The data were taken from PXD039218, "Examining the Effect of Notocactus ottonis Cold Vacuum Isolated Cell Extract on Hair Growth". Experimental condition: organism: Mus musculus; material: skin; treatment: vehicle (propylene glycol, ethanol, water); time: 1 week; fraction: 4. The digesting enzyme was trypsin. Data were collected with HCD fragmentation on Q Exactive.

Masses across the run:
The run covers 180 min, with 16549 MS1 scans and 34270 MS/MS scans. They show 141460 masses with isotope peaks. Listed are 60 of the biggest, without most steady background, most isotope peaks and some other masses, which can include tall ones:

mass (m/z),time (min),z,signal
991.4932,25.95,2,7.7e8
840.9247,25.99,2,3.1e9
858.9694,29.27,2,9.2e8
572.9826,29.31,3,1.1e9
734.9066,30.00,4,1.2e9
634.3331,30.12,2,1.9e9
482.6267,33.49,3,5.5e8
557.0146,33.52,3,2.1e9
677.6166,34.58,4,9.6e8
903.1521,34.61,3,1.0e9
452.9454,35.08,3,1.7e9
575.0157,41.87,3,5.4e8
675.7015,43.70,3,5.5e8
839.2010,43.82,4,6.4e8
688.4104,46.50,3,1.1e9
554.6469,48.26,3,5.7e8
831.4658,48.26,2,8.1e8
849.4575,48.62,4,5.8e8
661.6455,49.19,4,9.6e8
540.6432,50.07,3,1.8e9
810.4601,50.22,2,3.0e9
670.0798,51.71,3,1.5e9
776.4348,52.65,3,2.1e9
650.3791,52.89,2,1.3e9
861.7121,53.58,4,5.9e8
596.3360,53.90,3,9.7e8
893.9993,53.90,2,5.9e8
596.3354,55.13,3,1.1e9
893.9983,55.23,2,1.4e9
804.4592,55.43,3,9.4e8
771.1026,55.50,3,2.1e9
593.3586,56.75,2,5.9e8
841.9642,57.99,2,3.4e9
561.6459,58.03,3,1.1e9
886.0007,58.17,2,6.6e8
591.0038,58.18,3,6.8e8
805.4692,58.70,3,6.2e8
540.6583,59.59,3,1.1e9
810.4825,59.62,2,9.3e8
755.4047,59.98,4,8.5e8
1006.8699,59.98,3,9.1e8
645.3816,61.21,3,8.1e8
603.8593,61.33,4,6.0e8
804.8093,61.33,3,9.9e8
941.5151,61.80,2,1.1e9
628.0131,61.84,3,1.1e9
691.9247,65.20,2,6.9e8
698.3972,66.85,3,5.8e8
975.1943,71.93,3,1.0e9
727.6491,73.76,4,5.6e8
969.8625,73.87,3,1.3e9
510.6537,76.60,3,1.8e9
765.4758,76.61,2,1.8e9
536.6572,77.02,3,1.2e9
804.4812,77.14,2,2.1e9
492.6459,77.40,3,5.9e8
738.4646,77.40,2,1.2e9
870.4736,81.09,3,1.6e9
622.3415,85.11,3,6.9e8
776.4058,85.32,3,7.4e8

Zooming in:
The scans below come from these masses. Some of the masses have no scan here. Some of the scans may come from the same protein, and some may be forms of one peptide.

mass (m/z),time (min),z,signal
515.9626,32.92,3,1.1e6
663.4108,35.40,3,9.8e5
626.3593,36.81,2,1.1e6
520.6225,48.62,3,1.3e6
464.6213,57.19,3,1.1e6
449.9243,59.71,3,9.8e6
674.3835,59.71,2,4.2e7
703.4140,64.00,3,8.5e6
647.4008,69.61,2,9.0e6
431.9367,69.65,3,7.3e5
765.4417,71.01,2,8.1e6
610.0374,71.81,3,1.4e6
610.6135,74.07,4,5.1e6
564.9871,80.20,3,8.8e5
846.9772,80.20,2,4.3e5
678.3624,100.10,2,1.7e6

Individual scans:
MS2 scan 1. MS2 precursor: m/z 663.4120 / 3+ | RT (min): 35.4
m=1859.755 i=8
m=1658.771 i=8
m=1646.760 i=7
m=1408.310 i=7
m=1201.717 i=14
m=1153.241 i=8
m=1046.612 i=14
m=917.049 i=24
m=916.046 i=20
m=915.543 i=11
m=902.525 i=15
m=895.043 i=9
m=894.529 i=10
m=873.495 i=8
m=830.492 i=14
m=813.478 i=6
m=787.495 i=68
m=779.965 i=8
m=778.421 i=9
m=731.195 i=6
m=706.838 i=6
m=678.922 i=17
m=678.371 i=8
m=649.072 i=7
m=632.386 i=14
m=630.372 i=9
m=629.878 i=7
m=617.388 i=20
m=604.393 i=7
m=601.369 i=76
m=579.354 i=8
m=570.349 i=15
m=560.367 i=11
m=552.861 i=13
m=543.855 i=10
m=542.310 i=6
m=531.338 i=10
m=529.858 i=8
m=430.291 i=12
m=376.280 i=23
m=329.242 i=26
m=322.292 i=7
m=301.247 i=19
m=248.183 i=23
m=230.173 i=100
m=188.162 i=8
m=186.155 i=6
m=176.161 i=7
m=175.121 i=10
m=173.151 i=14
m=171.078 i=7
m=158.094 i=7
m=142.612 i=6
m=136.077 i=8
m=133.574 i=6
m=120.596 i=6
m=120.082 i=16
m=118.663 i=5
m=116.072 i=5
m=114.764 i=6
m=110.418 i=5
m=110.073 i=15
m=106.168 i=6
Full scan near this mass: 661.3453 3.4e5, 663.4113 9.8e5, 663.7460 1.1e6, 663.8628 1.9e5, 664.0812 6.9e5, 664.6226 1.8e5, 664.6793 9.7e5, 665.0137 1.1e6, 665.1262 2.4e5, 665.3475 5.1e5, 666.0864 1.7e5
What each peak is: 376.280 y1 +K[TMT6plex], 560.367 y3 +PS, 617.388 y4 +G, 787.495 y6 +GL, 902.525 y7 +N[Deamidated], 678.922 y9(2+) +PK[TMT6plex], 779.965 y11(2+) +TT, 830.492 y12(2+) +T, 329.242 b1 +[TMT6plex]-V, 430.291 b2 +T, 531.338 b3 +T, 632.386 b4 +T, 543.855 b6(2+) +PK[TMT6plex], 601.369 b7(2+) +N[Deamidated], 629.878 b8(2+) +G, 301.247 a1, 604.393 a4, 570.349 int(PK[TMT6plex]N[Deamidated]), 230.173 intact tag
Best hit: [TMT6plex]-VTTTPK[TMT6plex]N[Deamidated]GLGPSK[TMT6plex]
Posterior probability: 99%

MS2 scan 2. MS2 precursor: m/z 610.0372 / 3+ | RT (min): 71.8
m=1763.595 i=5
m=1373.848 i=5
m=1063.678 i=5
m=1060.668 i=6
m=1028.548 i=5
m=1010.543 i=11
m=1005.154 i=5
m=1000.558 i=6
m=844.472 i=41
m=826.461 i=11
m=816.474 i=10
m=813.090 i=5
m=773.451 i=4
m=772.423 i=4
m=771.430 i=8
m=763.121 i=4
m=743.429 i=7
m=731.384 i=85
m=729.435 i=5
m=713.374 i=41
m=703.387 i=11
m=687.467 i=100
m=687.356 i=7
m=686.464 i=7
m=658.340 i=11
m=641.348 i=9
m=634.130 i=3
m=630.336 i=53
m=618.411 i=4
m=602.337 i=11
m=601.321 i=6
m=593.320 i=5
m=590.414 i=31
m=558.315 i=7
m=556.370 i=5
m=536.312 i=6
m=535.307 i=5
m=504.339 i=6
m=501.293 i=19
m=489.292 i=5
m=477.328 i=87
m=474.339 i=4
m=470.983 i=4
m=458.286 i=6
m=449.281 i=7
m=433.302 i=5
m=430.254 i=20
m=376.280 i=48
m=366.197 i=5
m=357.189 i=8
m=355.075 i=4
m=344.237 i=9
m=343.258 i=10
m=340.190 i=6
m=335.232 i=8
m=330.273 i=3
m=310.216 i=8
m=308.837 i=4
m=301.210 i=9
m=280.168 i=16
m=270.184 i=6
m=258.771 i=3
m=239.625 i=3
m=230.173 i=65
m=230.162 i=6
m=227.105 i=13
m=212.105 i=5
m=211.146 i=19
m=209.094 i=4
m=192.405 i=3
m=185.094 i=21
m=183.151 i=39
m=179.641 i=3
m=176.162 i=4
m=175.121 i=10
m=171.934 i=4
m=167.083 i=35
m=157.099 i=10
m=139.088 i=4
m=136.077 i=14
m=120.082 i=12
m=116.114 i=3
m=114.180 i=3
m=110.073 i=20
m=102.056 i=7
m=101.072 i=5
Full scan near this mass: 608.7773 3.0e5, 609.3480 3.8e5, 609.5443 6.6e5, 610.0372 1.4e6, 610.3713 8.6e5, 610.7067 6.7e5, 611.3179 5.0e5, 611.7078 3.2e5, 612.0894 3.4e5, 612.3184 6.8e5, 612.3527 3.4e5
What each peak is: 376.280 y1 +K[TMT6plex], 477.328 y2 +T, 590.414 y3 +I, 687.467 y4 +P, 344.237 y4(2+), 301.210 b1 +[TMT6plex]-A, 430.254 b2 +E, 501.293 b3 +A, 630.336 b4 +E, 731.384 b5 +T, 844.472 b6 +L, 1028.548 b8 +PS, 230.162 y2-H2O(2+), 335.232 y4-H2O(2+), 713.374 b5-H2O, 826.461 b6-H2O, 1010.543 b8-H2O, 602.337 a4, 703.387 a5, 816.474 a6, 1000.558 a8, 157.099 int(PS-CO), 167.083 int(PS-H2O), 183.151 int(LP-CO), 185.094 int(PS), 211.146 int(LP), 102.056 imm E, 230.173 intact tag
Best hit: [TMT6plex]-AEAETLPSLPITK[TMT6plex]
Posterior probability: 99%

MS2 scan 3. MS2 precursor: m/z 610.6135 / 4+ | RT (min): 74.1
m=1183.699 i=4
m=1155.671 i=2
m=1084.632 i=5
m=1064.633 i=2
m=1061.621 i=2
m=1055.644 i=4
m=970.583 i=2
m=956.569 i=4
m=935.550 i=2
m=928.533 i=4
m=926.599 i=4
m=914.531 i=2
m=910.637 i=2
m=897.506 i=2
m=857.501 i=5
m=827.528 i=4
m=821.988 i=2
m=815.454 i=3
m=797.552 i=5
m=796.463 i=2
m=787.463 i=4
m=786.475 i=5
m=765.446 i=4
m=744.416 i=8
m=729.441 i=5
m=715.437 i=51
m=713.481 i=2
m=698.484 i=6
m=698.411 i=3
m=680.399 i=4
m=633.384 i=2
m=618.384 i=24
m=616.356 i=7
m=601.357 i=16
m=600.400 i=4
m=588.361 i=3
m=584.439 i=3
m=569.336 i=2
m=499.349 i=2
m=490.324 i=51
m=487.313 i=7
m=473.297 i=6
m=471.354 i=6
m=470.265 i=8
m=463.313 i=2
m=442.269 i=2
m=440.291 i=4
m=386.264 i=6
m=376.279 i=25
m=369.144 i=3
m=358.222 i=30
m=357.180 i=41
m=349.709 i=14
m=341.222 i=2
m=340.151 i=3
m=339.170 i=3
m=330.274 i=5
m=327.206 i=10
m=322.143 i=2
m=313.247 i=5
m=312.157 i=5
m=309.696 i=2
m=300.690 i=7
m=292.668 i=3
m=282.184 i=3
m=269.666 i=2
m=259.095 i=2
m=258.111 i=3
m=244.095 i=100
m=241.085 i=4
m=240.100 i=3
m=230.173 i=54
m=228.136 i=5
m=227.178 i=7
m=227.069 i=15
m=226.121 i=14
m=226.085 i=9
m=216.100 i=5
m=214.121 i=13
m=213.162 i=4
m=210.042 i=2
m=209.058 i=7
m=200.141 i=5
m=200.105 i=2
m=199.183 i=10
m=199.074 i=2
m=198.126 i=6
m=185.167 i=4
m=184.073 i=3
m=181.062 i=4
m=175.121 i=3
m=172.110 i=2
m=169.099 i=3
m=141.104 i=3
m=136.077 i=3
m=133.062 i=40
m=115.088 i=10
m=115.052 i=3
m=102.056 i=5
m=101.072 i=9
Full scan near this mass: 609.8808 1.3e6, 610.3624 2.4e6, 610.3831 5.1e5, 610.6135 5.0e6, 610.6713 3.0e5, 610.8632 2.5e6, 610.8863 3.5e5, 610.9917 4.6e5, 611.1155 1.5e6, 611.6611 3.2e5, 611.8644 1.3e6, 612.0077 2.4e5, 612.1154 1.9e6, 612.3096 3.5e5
What each peak is: 376.279 y1 +K[TMT6plex], 490.324 y2 +N, 618.384 y3 +Q, 309.696 y3(2+), 715.437 y4 +P, 358.222 y4(2+), 786.475 y5 +A, 914.531 y6 +Q, 765.446 y9(2+) +K[TMT6plex]EE, 821.988 y10(2+) +L, 244.095 b2 +DQ, 357.180 b3 +L, 470.265 b4 +I, 569.336 b5 +V, 473.297 y2-NH3, 601.357 y3-NH3, 698.411 y4-NH3, 349.709 y4-NH3(2+), 897.506 y6-NH3, 226.085 b2-H2O, 227.069 b2-NH3, 339.170 b3-H2O, 340.151 b3-NH3, 216.100 a2, 442.269 a4, 141.104 int(AP-CO), 169.099 int(AP), 172.110 int(QA-CO), 185.167 int(IV-CO), 198.126 int(PQ-CO), 199.183 int(LI-CO), 200.105 int(QA), 213.162 int(IV), 226.121 int(PQ), 227.178 int(LI), 240.100 int(EQ-H2O), 241.085 int(EE-H2O), 258.111 int(EQ), 259.095 int(EE), 471.354 int(LK[TMT6plex]), 487.313 int(K[TMT6plex]E), 584.439 int(LLK[TMT6plex]), 600.400 int(LK[TMT6plex]E), 616.356 int(K[TMT6plex]EE), 713.481 int(LLK[TMT6plex]E), 729.441 int(LK[TMT6plex]EE), 744.416 int(K[TMT6plex]EEQ), 101.072 imm Q, 102.056 imm E, 230.173 intact tag
Best hit: DQLIVDLLK[TMT6plex]EEQAPQNK[TMT6plex]
Posterior probability: 90%

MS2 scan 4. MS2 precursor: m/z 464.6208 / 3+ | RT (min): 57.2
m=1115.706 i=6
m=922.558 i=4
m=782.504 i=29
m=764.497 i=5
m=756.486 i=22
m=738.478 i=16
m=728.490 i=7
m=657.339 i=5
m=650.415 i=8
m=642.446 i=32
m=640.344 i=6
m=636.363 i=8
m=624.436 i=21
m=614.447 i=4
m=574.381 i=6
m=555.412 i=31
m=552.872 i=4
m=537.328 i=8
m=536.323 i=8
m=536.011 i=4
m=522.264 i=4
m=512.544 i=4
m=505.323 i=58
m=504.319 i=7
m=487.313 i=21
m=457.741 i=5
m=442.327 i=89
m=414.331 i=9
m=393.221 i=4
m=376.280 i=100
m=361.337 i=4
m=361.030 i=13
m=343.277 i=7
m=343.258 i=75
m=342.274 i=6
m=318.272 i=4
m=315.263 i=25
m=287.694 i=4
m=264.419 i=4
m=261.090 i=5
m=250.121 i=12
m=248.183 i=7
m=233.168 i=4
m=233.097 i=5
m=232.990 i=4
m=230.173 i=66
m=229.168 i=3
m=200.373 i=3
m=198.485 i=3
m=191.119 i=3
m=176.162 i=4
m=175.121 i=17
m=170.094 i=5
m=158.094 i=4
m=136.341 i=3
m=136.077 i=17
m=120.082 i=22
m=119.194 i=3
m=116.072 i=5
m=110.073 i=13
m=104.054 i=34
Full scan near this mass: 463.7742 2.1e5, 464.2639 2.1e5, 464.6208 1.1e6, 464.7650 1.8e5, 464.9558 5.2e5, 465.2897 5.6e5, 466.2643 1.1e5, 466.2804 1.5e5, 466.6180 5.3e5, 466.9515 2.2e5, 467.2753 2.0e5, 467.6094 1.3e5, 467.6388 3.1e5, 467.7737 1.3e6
What each peak is: 376.280 y1 +K[TMT6plex], 505.323 y2 +E, 636.363 y3 +M, 343.258 b1 +[TMT6plex]-I, 442.327 b2 +V, 555.412 b3 +L, 642.446 b4 +S, 756.486 b5 +N, 487.313 y2-H2O, 624.436 b4-H2O, 738.478 b5-H2O, 315.263 a1, 414.331 a2, 614.447 a4, 728.490 a5, 104.054 imm M, 230.173 intact tag
Best hit: [TMT6plex]-IVLSNMEK[TMT6plex]
Posterior probability: 99%

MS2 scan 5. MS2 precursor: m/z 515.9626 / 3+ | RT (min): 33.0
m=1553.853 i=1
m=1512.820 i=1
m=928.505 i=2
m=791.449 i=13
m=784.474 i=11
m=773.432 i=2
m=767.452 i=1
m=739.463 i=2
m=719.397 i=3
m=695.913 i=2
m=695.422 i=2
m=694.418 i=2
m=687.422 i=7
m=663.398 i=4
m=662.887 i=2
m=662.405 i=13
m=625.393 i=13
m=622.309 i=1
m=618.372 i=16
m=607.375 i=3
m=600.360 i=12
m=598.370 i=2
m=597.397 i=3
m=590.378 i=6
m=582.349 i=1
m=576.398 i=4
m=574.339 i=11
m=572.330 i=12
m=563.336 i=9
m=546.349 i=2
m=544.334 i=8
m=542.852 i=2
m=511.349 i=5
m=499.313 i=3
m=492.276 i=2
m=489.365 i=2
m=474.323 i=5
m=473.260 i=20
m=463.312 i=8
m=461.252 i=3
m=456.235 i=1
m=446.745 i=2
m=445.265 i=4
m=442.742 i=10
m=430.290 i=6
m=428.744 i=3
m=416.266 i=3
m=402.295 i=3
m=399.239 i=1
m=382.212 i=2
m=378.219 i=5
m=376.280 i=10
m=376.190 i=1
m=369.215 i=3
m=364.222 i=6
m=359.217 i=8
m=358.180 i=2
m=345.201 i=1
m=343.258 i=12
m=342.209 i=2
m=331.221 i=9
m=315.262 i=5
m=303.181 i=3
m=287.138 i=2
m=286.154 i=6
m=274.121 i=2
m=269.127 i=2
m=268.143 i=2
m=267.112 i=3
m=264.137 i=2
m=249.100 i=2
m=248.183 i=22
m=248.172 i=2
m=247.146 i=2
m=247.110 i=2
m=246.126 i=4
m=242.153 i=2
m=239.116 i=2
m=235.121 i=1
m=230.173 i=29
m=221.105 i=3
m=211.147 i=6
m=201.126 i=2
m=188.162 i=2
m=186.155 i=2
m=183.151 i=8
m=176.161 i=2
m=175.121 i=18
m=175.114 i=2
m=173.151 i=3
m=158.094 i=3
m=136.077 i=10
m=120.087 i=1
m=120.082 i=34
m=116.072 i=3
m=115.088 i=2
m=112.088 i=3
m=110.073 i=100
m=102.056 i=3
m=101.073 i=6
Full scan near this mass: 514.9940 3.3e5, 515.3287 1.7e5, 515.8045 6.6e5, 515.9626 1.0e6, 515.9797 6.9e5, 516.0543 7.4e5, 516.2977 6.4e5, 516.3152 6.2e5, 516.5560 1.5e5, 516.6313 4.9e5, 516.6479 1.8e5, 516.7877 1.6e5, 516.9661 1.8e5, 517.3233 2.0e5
What each peak is: 175.121 y1 +R, 303.181 y2 +Q, 416.266 y3 +L, 563.336 y4 +F, 662.405 y5 +V, 791.449 y6 +E, 928.505 y7 +H, 331.221 b1 +[TMT6plex]-T, 430.290 b2 +V, 618.372 b4 +ST, 378.219 b5(2+) +H, 442.742 b6(2+) +E, 492.276 b7(2+) +V, 158.094 y1-NH3, 286.154 y2-NH3, 399.239 y3-NH3, 773.432 y6-H2O, 499.313 b3-H2O, 600.360 b4-H2O, 369.215 b5-H2O(2+), 402.295 a2, 590.378 a4, 221.105 int(TH-H2O), 239.116 int(TH), 242.153 int(LQ), 247.146 int(VF), 249.100 int(HE-H2O), 267.112 int(HE), 358.180 int(EVF-H2O), 376.190 int(EVF), 101.073 imm Q, 102.056 imm E, 110.073 imm H, 112.088 imm R-NH3, 120.082 imm F, 230.173 intact tag
Best hit: [TMT6plex]-TVSTHEVFLQR
Posterior probability: 99%
Probable co-eluting peptide: [TMT6plex]-LPANHPLLTGQR (3+), giving 461.252 y4, 511.349 b3, 574.339 y5, 625.393 b4, 687.422 y6, 784.474 y7

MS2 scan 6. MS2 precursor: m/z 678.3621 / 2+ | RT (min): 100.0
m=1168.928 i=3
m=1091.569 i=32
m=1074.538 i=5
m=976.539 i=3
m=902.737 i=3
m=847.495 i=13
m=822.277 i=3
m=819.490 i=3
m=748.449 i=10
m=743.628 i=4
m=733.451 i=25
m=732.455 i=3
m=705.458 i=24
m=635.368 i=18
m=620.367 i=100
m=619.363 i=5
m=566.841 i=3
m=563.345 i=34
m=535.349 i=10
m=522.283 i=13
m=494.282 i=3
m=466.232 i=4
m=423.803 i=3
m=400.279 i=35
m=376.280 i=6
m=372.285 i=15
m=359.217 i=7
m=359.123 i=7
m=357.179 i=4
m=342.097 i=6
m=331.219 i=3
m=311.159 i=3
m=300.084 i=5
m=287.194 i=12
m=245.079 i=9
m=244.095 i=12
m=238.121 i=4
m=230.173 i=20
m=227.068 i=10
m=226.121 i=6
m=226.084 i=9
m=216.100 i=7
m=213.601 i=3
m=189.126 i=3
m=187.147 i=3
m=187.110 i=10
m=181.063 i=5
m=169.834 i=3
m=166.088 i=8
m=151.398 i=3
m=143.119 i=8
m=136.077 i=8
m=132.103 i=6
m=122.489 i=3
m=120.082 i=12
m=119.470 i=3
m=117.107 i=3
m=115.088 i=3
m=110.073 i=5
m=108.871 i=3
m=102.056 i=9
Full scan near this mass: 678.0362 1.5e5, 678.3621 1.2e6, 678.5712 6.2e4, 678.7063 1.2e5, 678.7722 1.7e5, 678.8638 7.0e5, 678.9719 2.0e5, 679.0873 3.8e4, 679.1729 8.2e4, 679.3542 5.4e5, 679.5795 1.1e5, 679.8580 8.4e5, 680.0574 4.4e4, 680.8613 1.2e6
What each peak is: 166.088 y1 +F, 287.194 b1 +[TMT6plex]-G, 400.279 b2 +L, 563.345 b3 +Y, 620.367 b4 +G, 733.451 b5 +I, 847.495 b6 +N, 976.539 b7 +E, 1091.569 b8 +D, 1074.538 b8-NH3, 372.285 a2, 535.349 a3, 705.458 a5, 216.100 int(NE-CO), 226.084 int(NE-H2O), 227.068 int(ED-H2O), 244.095 int(NE), 245.079 int(ED), 357.179 int(INE), 359.123 int(NED), 102.056 imm E, 120.082 imm F, 136.077 imm Y, 230.173 intact tag
Best hit: [TMT6plex]-GLYGINEDVF
Posterior probability: 99%

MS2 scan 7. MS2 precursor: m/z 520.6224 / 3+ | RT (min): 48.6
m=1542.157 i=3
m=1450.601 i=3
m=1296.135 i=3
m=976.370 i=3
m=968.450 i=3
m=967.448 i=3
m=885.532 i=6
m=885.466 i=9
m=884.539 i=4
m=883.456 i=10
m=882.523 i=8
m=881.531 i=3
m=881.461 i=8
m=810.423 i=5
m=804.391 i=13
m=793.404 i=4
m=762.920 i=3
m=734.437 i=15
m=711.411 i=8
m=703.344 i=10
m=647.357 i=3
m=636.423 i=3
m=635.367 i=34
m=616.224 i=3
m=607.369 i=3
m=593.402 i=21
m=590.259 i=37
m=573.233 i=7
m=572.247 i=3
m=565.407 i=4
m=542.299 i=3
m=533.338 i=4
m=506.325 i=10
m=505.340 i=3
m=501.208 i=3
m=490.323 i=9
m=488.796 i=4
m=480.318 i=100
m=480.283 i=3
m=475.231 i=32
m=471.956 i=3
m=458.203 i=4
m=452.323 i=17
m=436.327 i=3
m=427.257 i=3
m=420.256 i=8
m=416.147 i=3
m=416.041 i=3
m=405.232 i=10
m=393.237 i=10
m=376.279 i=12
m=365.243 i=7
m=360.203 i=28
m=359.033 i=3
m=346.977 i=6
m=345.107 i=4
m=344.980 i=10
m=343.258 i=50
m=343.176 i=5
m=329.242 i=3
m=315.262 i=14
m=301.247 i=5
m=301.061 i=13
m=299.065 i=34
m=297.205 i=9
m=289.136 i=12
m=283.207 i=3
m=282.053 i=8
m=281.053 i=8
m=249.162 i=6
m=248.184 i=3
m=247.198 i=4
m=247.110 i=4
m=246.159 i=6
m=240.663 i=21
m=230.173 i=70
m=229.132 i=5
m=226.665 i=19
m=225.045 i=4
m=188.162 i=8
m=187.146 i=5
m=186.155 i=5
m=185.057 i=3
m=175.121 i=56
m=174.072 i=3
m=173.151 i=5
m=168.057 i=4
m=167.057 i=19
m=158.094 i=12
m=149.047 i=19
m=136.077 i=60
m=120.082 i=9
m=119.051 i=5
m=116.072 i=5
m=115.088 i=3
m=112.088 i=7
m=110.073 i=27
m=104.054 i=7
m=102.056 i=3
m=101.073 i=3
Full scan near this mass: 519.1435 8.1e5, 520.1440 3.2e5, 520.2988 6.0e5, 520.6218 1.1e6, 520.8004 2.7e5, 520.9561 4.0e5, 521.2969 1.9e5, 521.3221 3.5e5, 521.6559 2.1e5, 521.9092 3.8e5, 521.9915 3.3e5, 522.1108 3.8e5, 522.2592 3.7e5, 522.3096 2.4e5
What each peak is: 175.121 y1 +R, 246.159 y2 +A, 360.203 y3 +N, 475.231 y4 +D, 590.259 y5 +N[Deamidated], 703.344 y6 +L, 804.391 y7 +T, 343.258 b1 +[TMT6plex]-I, 480.318 b2 +H, 240.663 b2(2+), 593.402 b3 +L, 297.205 b3(2+), 158.094 y1-NH3, 229.132 y2-NH3, 343.176 y3-NH3, 458.203 y4-NH3, 572.247 y5-H2O, 573.233 y5-NH3, 420.256 b5-H2O(2+), 315.262 a1, 452.323 a2, 565.407 a3, 345.107 int(N[Deamidated]DN), 416.147 int(N[Deamidated]DNA), 110.073 imm H, 112.088 imm R-NH3, 136.077 imm Y, 230.173 intact tag
Best hit: [TMT6plex]-IHLYTLN[Deamidated]DNAR
Posterior probability: 99%

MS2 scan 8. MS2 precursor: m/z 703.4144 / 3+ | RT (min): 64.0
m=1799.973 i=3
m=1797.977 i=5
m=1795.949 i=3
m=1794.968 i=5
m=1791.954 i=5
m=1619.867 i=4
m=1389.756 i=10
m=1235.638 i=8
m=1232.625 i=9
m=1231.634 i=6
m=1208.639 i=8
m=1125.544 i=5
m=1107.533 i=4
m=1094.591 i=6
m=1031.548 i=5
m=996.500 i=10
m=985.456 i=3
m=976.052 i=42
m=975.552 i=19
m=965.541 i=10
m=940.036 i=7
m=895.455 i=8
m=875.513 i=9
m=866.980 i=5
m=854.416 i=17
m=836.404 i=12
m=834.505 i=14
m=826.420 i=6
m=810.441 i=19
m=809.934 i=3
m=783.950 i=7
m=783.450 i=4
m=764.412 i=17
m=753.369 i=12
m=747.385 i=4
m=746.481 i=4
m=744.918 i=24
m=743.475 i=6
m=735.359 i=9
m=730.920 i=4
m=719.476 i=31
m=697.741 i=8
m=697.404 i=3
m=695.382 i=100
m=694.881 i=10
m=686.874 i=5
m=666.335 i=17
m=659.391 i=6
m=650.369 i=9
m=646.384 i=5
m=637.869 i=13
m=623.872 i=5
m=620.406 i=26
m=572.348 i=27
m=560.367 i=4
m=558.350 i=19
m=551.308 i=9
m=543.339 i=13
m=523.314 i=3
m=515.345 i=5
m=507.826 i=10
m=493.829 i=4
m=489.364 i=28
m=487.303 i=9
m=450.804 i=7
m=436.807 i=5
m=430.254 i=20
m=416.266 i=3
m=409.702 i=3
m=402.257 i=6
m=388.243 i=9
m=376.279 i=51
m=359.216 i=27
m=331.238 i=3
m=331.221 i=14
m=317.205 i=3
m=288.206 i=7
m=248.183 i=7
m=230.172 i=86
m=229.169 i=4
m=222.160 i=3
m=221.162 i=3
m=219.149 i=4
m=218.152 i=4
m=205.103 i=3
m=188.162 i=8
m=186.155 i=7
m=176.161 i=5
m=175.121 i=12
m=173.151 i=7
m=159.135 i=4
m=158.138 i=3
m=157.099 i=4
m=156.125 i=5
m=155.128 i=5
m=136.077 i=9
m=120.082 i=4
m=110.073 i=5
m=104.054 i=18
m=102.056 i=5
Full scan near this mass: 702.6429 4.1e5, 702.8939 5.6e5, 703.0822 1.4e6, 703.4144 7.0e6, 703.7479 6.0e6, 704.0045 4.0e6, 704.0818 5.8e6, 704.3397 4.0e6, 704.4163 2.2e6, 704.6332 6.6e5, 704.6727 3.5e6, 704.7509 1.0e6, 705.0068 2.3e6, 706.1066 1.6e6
What each peak is: 376.279 y1 +K[TMT6plex], 489.364 y2 +I, 620.406 y3 +M, 719.476 y4 +V, 834.505 y5 +D, 965.541 y6 +M, 1094.591 y7 +E, 1208.639 y8 +N, 783.450 y9(2+) +K[TMT6plex], 875.513 y11(2+) +AL, 359.216 b1 +[TMT6plex]-E, 430.254 b2 +A, 543.339 b3 +L, 450.804 b4(2+) +K[TMT6plex], 507.826 b5(2+) +N, 572.348 b6(2+) +E, 637.869 b7(2+) +M, 1389.756 b8 +D, 695.382 b8(2+), 744.918 b9(2+) +V, 1619.867 b10 +M, 810.441 b10(2+), 866.980 b11(2+) +I, 686.874 b8-NH3(2+), 331.221 a1, 402.257 a2, 515.345 a3, 697.404 p-H2O(3+), 697.741 p-NH3(3+), 102.056 imm E, 104.054 imm M, 230.172 intact tag, 783.950 y9(2+) M+1
Best hit: [TMT6plex]-EALK[TMT6plex]NEMDVMIK[TMT6plex]
Posterior probability: 99%
Probable co-eluting peptide: [TMT6plex]-SAYDSTMETMNYAQIR (3+), giving 175.121 y1, 288.206 y2, 388.243 b2, 416.266 y3, 487.303 y4, 551.308 b3, 650.369 y5, 666.335 b4, 753.369 b5, 764.412 y6, 854.416 b6, 895.455 y7, 985.456 b7, 996.500 y8, 1125.544 y9

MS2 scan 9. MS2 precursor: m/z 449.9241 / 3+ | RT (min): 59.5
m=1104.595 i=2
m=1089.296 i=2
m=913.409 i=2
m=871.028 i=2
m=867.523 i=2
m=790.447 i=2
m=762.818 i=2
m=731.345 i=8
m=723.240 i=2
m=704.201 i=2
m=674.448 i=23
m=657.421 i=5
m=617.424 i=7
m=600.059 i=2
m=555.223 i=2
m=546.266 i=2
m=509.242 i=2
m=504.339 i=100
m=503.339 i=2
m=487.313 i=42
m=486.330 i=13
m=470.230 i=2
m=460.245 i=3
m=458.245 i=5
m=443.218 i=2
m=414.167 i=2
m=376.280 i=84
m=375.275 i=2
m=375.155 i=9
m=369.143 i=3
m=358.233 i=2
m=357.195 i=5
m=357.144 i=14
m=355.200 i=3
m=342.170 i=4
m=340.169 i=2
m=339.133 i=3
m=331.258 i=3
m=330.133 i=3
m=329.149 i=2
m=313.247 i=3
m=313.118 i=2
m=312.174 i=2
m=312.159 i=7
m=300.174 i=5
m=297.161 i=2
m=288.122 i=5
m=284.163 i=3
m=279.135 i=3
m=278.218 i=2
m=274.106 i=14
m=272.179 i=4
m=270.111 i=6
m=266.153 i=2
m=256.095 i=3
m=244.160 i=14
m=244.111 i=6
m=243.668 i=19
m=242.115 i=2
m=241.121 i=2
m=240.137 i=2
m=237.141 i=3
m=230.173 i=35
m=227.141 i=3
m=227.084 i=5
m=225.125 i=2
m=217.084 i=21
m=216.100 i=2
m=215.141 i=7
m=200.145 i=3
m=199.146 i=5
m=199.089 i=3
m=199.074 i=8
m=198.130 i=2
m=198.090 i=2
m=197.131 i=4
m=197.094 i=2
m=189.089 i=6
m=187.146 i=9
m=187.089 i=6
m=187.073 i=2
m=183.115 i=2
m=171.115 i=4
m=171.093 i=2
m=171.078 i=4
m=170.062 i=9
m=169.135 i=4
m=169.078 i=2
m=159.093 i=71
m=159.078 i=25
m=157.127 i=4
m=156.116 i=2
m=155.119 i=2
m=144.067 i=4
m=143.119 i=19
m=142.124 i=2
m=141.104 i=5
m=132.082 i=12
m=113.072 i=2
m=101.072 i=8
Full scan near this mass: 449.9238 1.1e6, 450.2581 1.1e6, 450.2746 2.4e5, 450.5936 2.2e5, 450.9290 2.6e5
What each peak is: 376.280 y1 +K[TMT6plex], 504.339 y2 +Q, 617.424 y3 +I, 674.448 y4 +G, 487.313 y6(2+) +LW, 159.078 b2 +SA, 274.106 b3 +D, 375.155 b4 +T, 731.345 b7 +LWG, 486.330 y2-H2O, 244.160 y2-NH3(2+), 657.421 y4-NH3, 256.095 b3-H2O, 357.144 b4-H2O, 470.230 b5-H2O, 143.119 int(GI-CO), 171.115 int(GI), 187.073 int(AD), 187.146 int(TL-CO), 189.089 int(DT-CO), 197.131 int(TL-H2O), 199.074 int(DT-H2O), 215.141 int(TL), 217.084 int(DT), 244.111 int(WG), 270.111 int(ADT-H2O), 272.179 int(LW-CO), 288.122 int(ADT), 300.174 int(LW), 357.195 int(LWG), 458.245 int(TLWG), 101.072 imm Q, 159.093 imm W, 230.173 intact tag
Best hit: SADTLWGIQK[TMT6plex]
Posterior probability: 99%

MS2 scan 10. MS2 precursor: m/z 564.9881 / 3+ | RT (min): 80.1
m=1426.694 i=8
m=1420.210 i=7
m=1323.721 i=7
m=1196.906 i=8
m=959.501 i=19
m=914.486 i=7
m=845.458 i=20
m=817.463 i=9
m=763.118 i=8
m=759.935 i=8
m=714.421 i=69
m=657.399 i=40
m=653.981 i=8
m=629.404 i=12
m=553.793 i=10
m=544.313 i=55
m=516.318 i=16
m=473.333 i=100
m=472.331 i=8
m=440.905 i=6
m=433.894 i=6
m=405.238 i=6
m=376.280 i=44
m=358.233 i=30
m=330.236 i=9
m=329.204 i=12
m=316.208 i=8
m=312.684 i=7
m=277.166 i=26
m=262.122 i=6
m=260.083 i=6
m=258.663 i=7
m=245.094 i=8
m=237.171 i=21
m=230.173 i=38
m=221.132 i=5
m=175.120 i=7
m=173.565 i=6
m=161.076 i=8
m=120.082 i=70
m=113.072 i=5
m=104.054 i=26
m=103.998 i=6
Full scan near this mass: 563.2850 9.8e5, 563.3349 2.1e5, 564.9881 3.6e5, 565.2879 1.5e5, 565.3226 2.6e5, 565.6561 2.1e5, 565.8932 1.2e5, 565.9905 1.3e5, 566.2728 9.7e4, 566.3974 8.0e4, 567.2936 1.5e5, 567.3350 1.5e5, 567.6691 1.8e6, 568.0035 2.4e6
What each peak is: 376.280 y1 +K[TMT6plex], 473.333 y2 +P, 237.171 y2(2+), 358.233 b2 +[TMT6plex]-GA, 544.313 b3 +W, 657.399 b4 +L, 714.421 b5 +G, 845.458 b6 +M, 959.501 b7 +N, 330.236 a2, 516.318 a3, 629.404 a4, 817.463 a6, 262.122 int(NF), 104.054 imm M, 120.082 imm F, 230.173 intact tag
Best hit: [TMT6plex]-GAWLGMNFNPK[TMT6plex]
Posterior probability: 99%

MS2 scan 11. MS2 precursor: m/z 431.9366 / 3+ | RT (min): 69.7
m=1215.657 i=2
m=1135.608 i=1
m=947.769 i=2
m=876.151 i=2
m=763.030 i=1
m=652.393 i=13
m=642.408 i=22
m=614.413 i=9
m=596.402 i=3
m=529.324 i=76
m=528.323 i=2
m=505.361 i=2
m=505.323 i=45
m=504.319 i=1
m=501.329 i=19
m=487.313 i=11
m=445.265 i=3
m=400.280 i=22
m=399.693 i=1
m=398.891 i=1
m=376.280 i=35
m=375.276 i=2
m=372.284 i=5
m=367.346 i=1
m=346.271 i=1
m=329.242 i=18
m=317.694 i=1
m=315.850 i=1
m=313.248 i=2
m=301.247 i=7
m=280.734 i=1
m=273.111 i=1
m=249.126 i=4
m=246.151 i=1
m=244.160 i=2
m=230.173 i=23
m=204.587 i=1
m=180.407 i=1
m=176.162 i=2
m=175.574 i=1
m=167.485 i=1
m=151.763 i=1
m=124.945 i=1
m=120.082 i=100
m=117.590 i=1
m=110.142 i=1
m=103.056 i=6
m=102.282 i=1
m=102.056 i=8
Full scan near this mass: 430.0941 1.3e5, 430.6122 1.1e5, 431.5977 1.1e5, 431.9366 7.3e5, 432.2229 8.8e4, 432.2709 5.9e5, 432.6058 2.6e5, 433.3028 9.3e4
What each peak is: 376.280 y1 +K[TMT6plex], 505.323 y2 +E, 652.393 y3 +F, 329.242 b1 +[TMT6plex]-V, 400.280 b2 +A, 529.324 b3 +E, 642.408 b4 +L, 487.313 y2-H2O, 244.160 y2-H2O(2+), 317.694 y3-H2O(2+), 301.247 a1, 372.284 a2, 501.329 a3, 614.413 a4, 102.056 imm E, 120.082 imm F, 230.173 intact tag
Best hit: [TMT6plex]-VAELFEK[TMT6plex]
Posterior probability: 99%

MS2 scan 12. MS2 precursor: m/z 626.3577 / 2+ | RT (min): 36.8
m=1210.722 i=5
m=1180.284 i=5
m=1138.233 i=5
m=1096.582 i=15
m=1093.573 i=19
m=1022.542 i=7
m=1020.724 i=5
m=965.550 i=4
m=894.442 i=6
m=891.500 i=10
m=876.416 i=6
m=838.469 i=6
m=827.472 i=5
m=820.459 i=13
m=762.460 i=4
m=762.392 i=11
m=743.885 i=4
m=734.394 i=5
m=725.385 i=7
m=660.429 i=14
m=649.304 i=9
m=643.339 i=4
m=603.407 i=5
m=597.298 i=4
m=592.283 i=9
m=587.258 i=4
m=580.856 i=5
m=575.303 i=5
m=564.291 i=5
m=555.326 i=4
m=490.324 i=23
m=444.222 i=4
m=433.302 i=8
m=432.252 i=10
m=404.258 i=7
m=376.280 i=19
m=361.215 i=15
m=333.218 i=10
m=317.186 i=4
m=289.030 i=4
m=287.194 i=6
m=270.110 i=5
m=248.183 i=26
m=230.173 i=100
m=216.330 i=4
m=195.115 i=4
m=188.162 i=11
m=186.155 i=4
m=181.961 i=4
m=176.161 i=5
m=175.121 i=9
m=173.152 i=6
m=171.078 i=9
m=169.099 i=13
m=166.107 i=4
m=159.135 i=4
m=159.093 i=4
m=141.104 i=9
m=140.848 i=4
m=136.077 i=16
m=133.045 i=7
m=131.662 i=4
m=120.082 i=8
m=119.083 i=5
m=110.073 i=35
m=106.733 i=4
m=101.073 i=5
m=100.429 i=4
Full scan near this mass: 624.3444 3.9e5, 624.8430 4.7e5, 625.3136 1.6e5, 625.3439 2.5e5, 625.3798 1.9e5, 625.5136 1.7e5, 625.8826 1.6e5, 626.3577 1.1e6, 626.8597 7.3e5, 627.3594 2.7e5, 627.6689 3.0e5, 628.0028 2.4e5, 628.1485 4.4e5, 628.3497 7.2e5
What each peak is: 376.280 y1 +K[TMT6plex], 433.302 y2 +G, 490.324 y3 +G, 603.407 y4 +L, 660.429 y5 +G, 820.459 y6 +C[Carbamidomethyl], 891.500 y7 +A, 361.215 b1 +[TMT6plex]-M, 432.252 b2 +A, 592.283 b3 +C[Carbamidomethyl], 649.304 b4 +G, 762.392 b5 +L, 333.218 a1, 404.258 a2, 564.291 a3, 734.394 a5, 133.045 imm C(cam), 230.173 intact tag
Best hit: [TMT6plex]-MAC[Carbamidomethyl]GLGGK[TMT6plex]
Posterior probability: 99%

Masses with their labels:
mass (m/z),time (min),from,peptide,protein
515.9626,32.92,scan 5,[TMT6plex]-TVSTHEVFLQR,Snx5
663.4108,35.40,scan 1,[TMT6plex]-VTTTPK[TMT6plex]N[Deamidated]GLGPSK[TMT6plex],Fn1
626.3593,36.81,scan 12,[TMT6plex]-MAC[Carbamidomethyl]GLGGK[TMT6plex],Ipo5
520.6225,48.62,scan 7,[TMT6plex]-IHLYTLN[Deamidated]DNAR,Fn1
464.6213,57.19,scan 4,[TMT6plex]-IVLSNMEK[TMT6plex],Impa1
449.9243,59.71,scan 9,SADTLWGIQK[TMT6plex],Ldha
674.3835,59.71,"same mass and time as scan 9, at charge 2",SADTLWGIQK[TMT6plex],Ldha
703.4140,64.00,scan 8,[TMT6plex]-EALK[TMT6plex]NEMDVMIK[TMT6plex],Impa1
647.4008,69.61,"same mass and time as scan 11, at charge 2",[TMT6plex]-VAELFEK[TMT6plex],Snx5
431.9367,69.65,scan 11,[TMT6plex]-VAELFEK[TMT6plex],Snx5
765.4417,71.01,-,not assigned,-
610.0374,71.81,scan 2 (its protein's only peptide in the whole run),[TMT6plex]-AEAETLPSLPITK[TMT6plex],Papss2 (rests on one peptide)
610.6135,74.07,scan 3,DQLIVDLLK[TMT6plex]EEQAPQNK[TMT6plex],Ldha (or a close relative)
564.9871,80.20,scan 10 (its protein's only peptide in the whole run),[TMT6plex]-GAWLGMNFNPK[TMT6plex],Mrc2 (rests on one peptide)
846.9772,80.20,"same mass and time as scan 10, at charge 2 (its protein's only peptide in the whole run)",[TMT6plex]-GAWLGMNFNPK[TMT6plex],Mrc2 (rests on one peptide)
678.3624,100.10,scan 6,[TMT6plex]-GLYGINEDVF,Ldha

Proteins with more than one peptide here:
- Scans 1 and 7: 2 peptides of Fibronectin (Fn1, P11276, Mus musculus). These scans cover residues 1664-1676 and 1971-1981 of its 2477 residues.
- Scans 3, 6 and 9: 3 peptides of L-lactate dehydrogenase A chain (Ldha, P06151, Mus musculus). These scans cover residues 6-22, 279-288 and 319-328 of its 332 residues. 1 of the peptides could also come from a close relative.
- Scans 4 and 8: 2 peptides of Inositol monophosphatase 1 (Impa1, O55023, Mus musculus). These scans cover residues 25-36 and 174-181 of its 277 residues.
- Scans 5 and 11: 2 peptides of Sorting nexin-5 (Snx5, Q9D8U8, Mus musculus). These scans cover residues 139-149 and 269-275 of its 404 residues.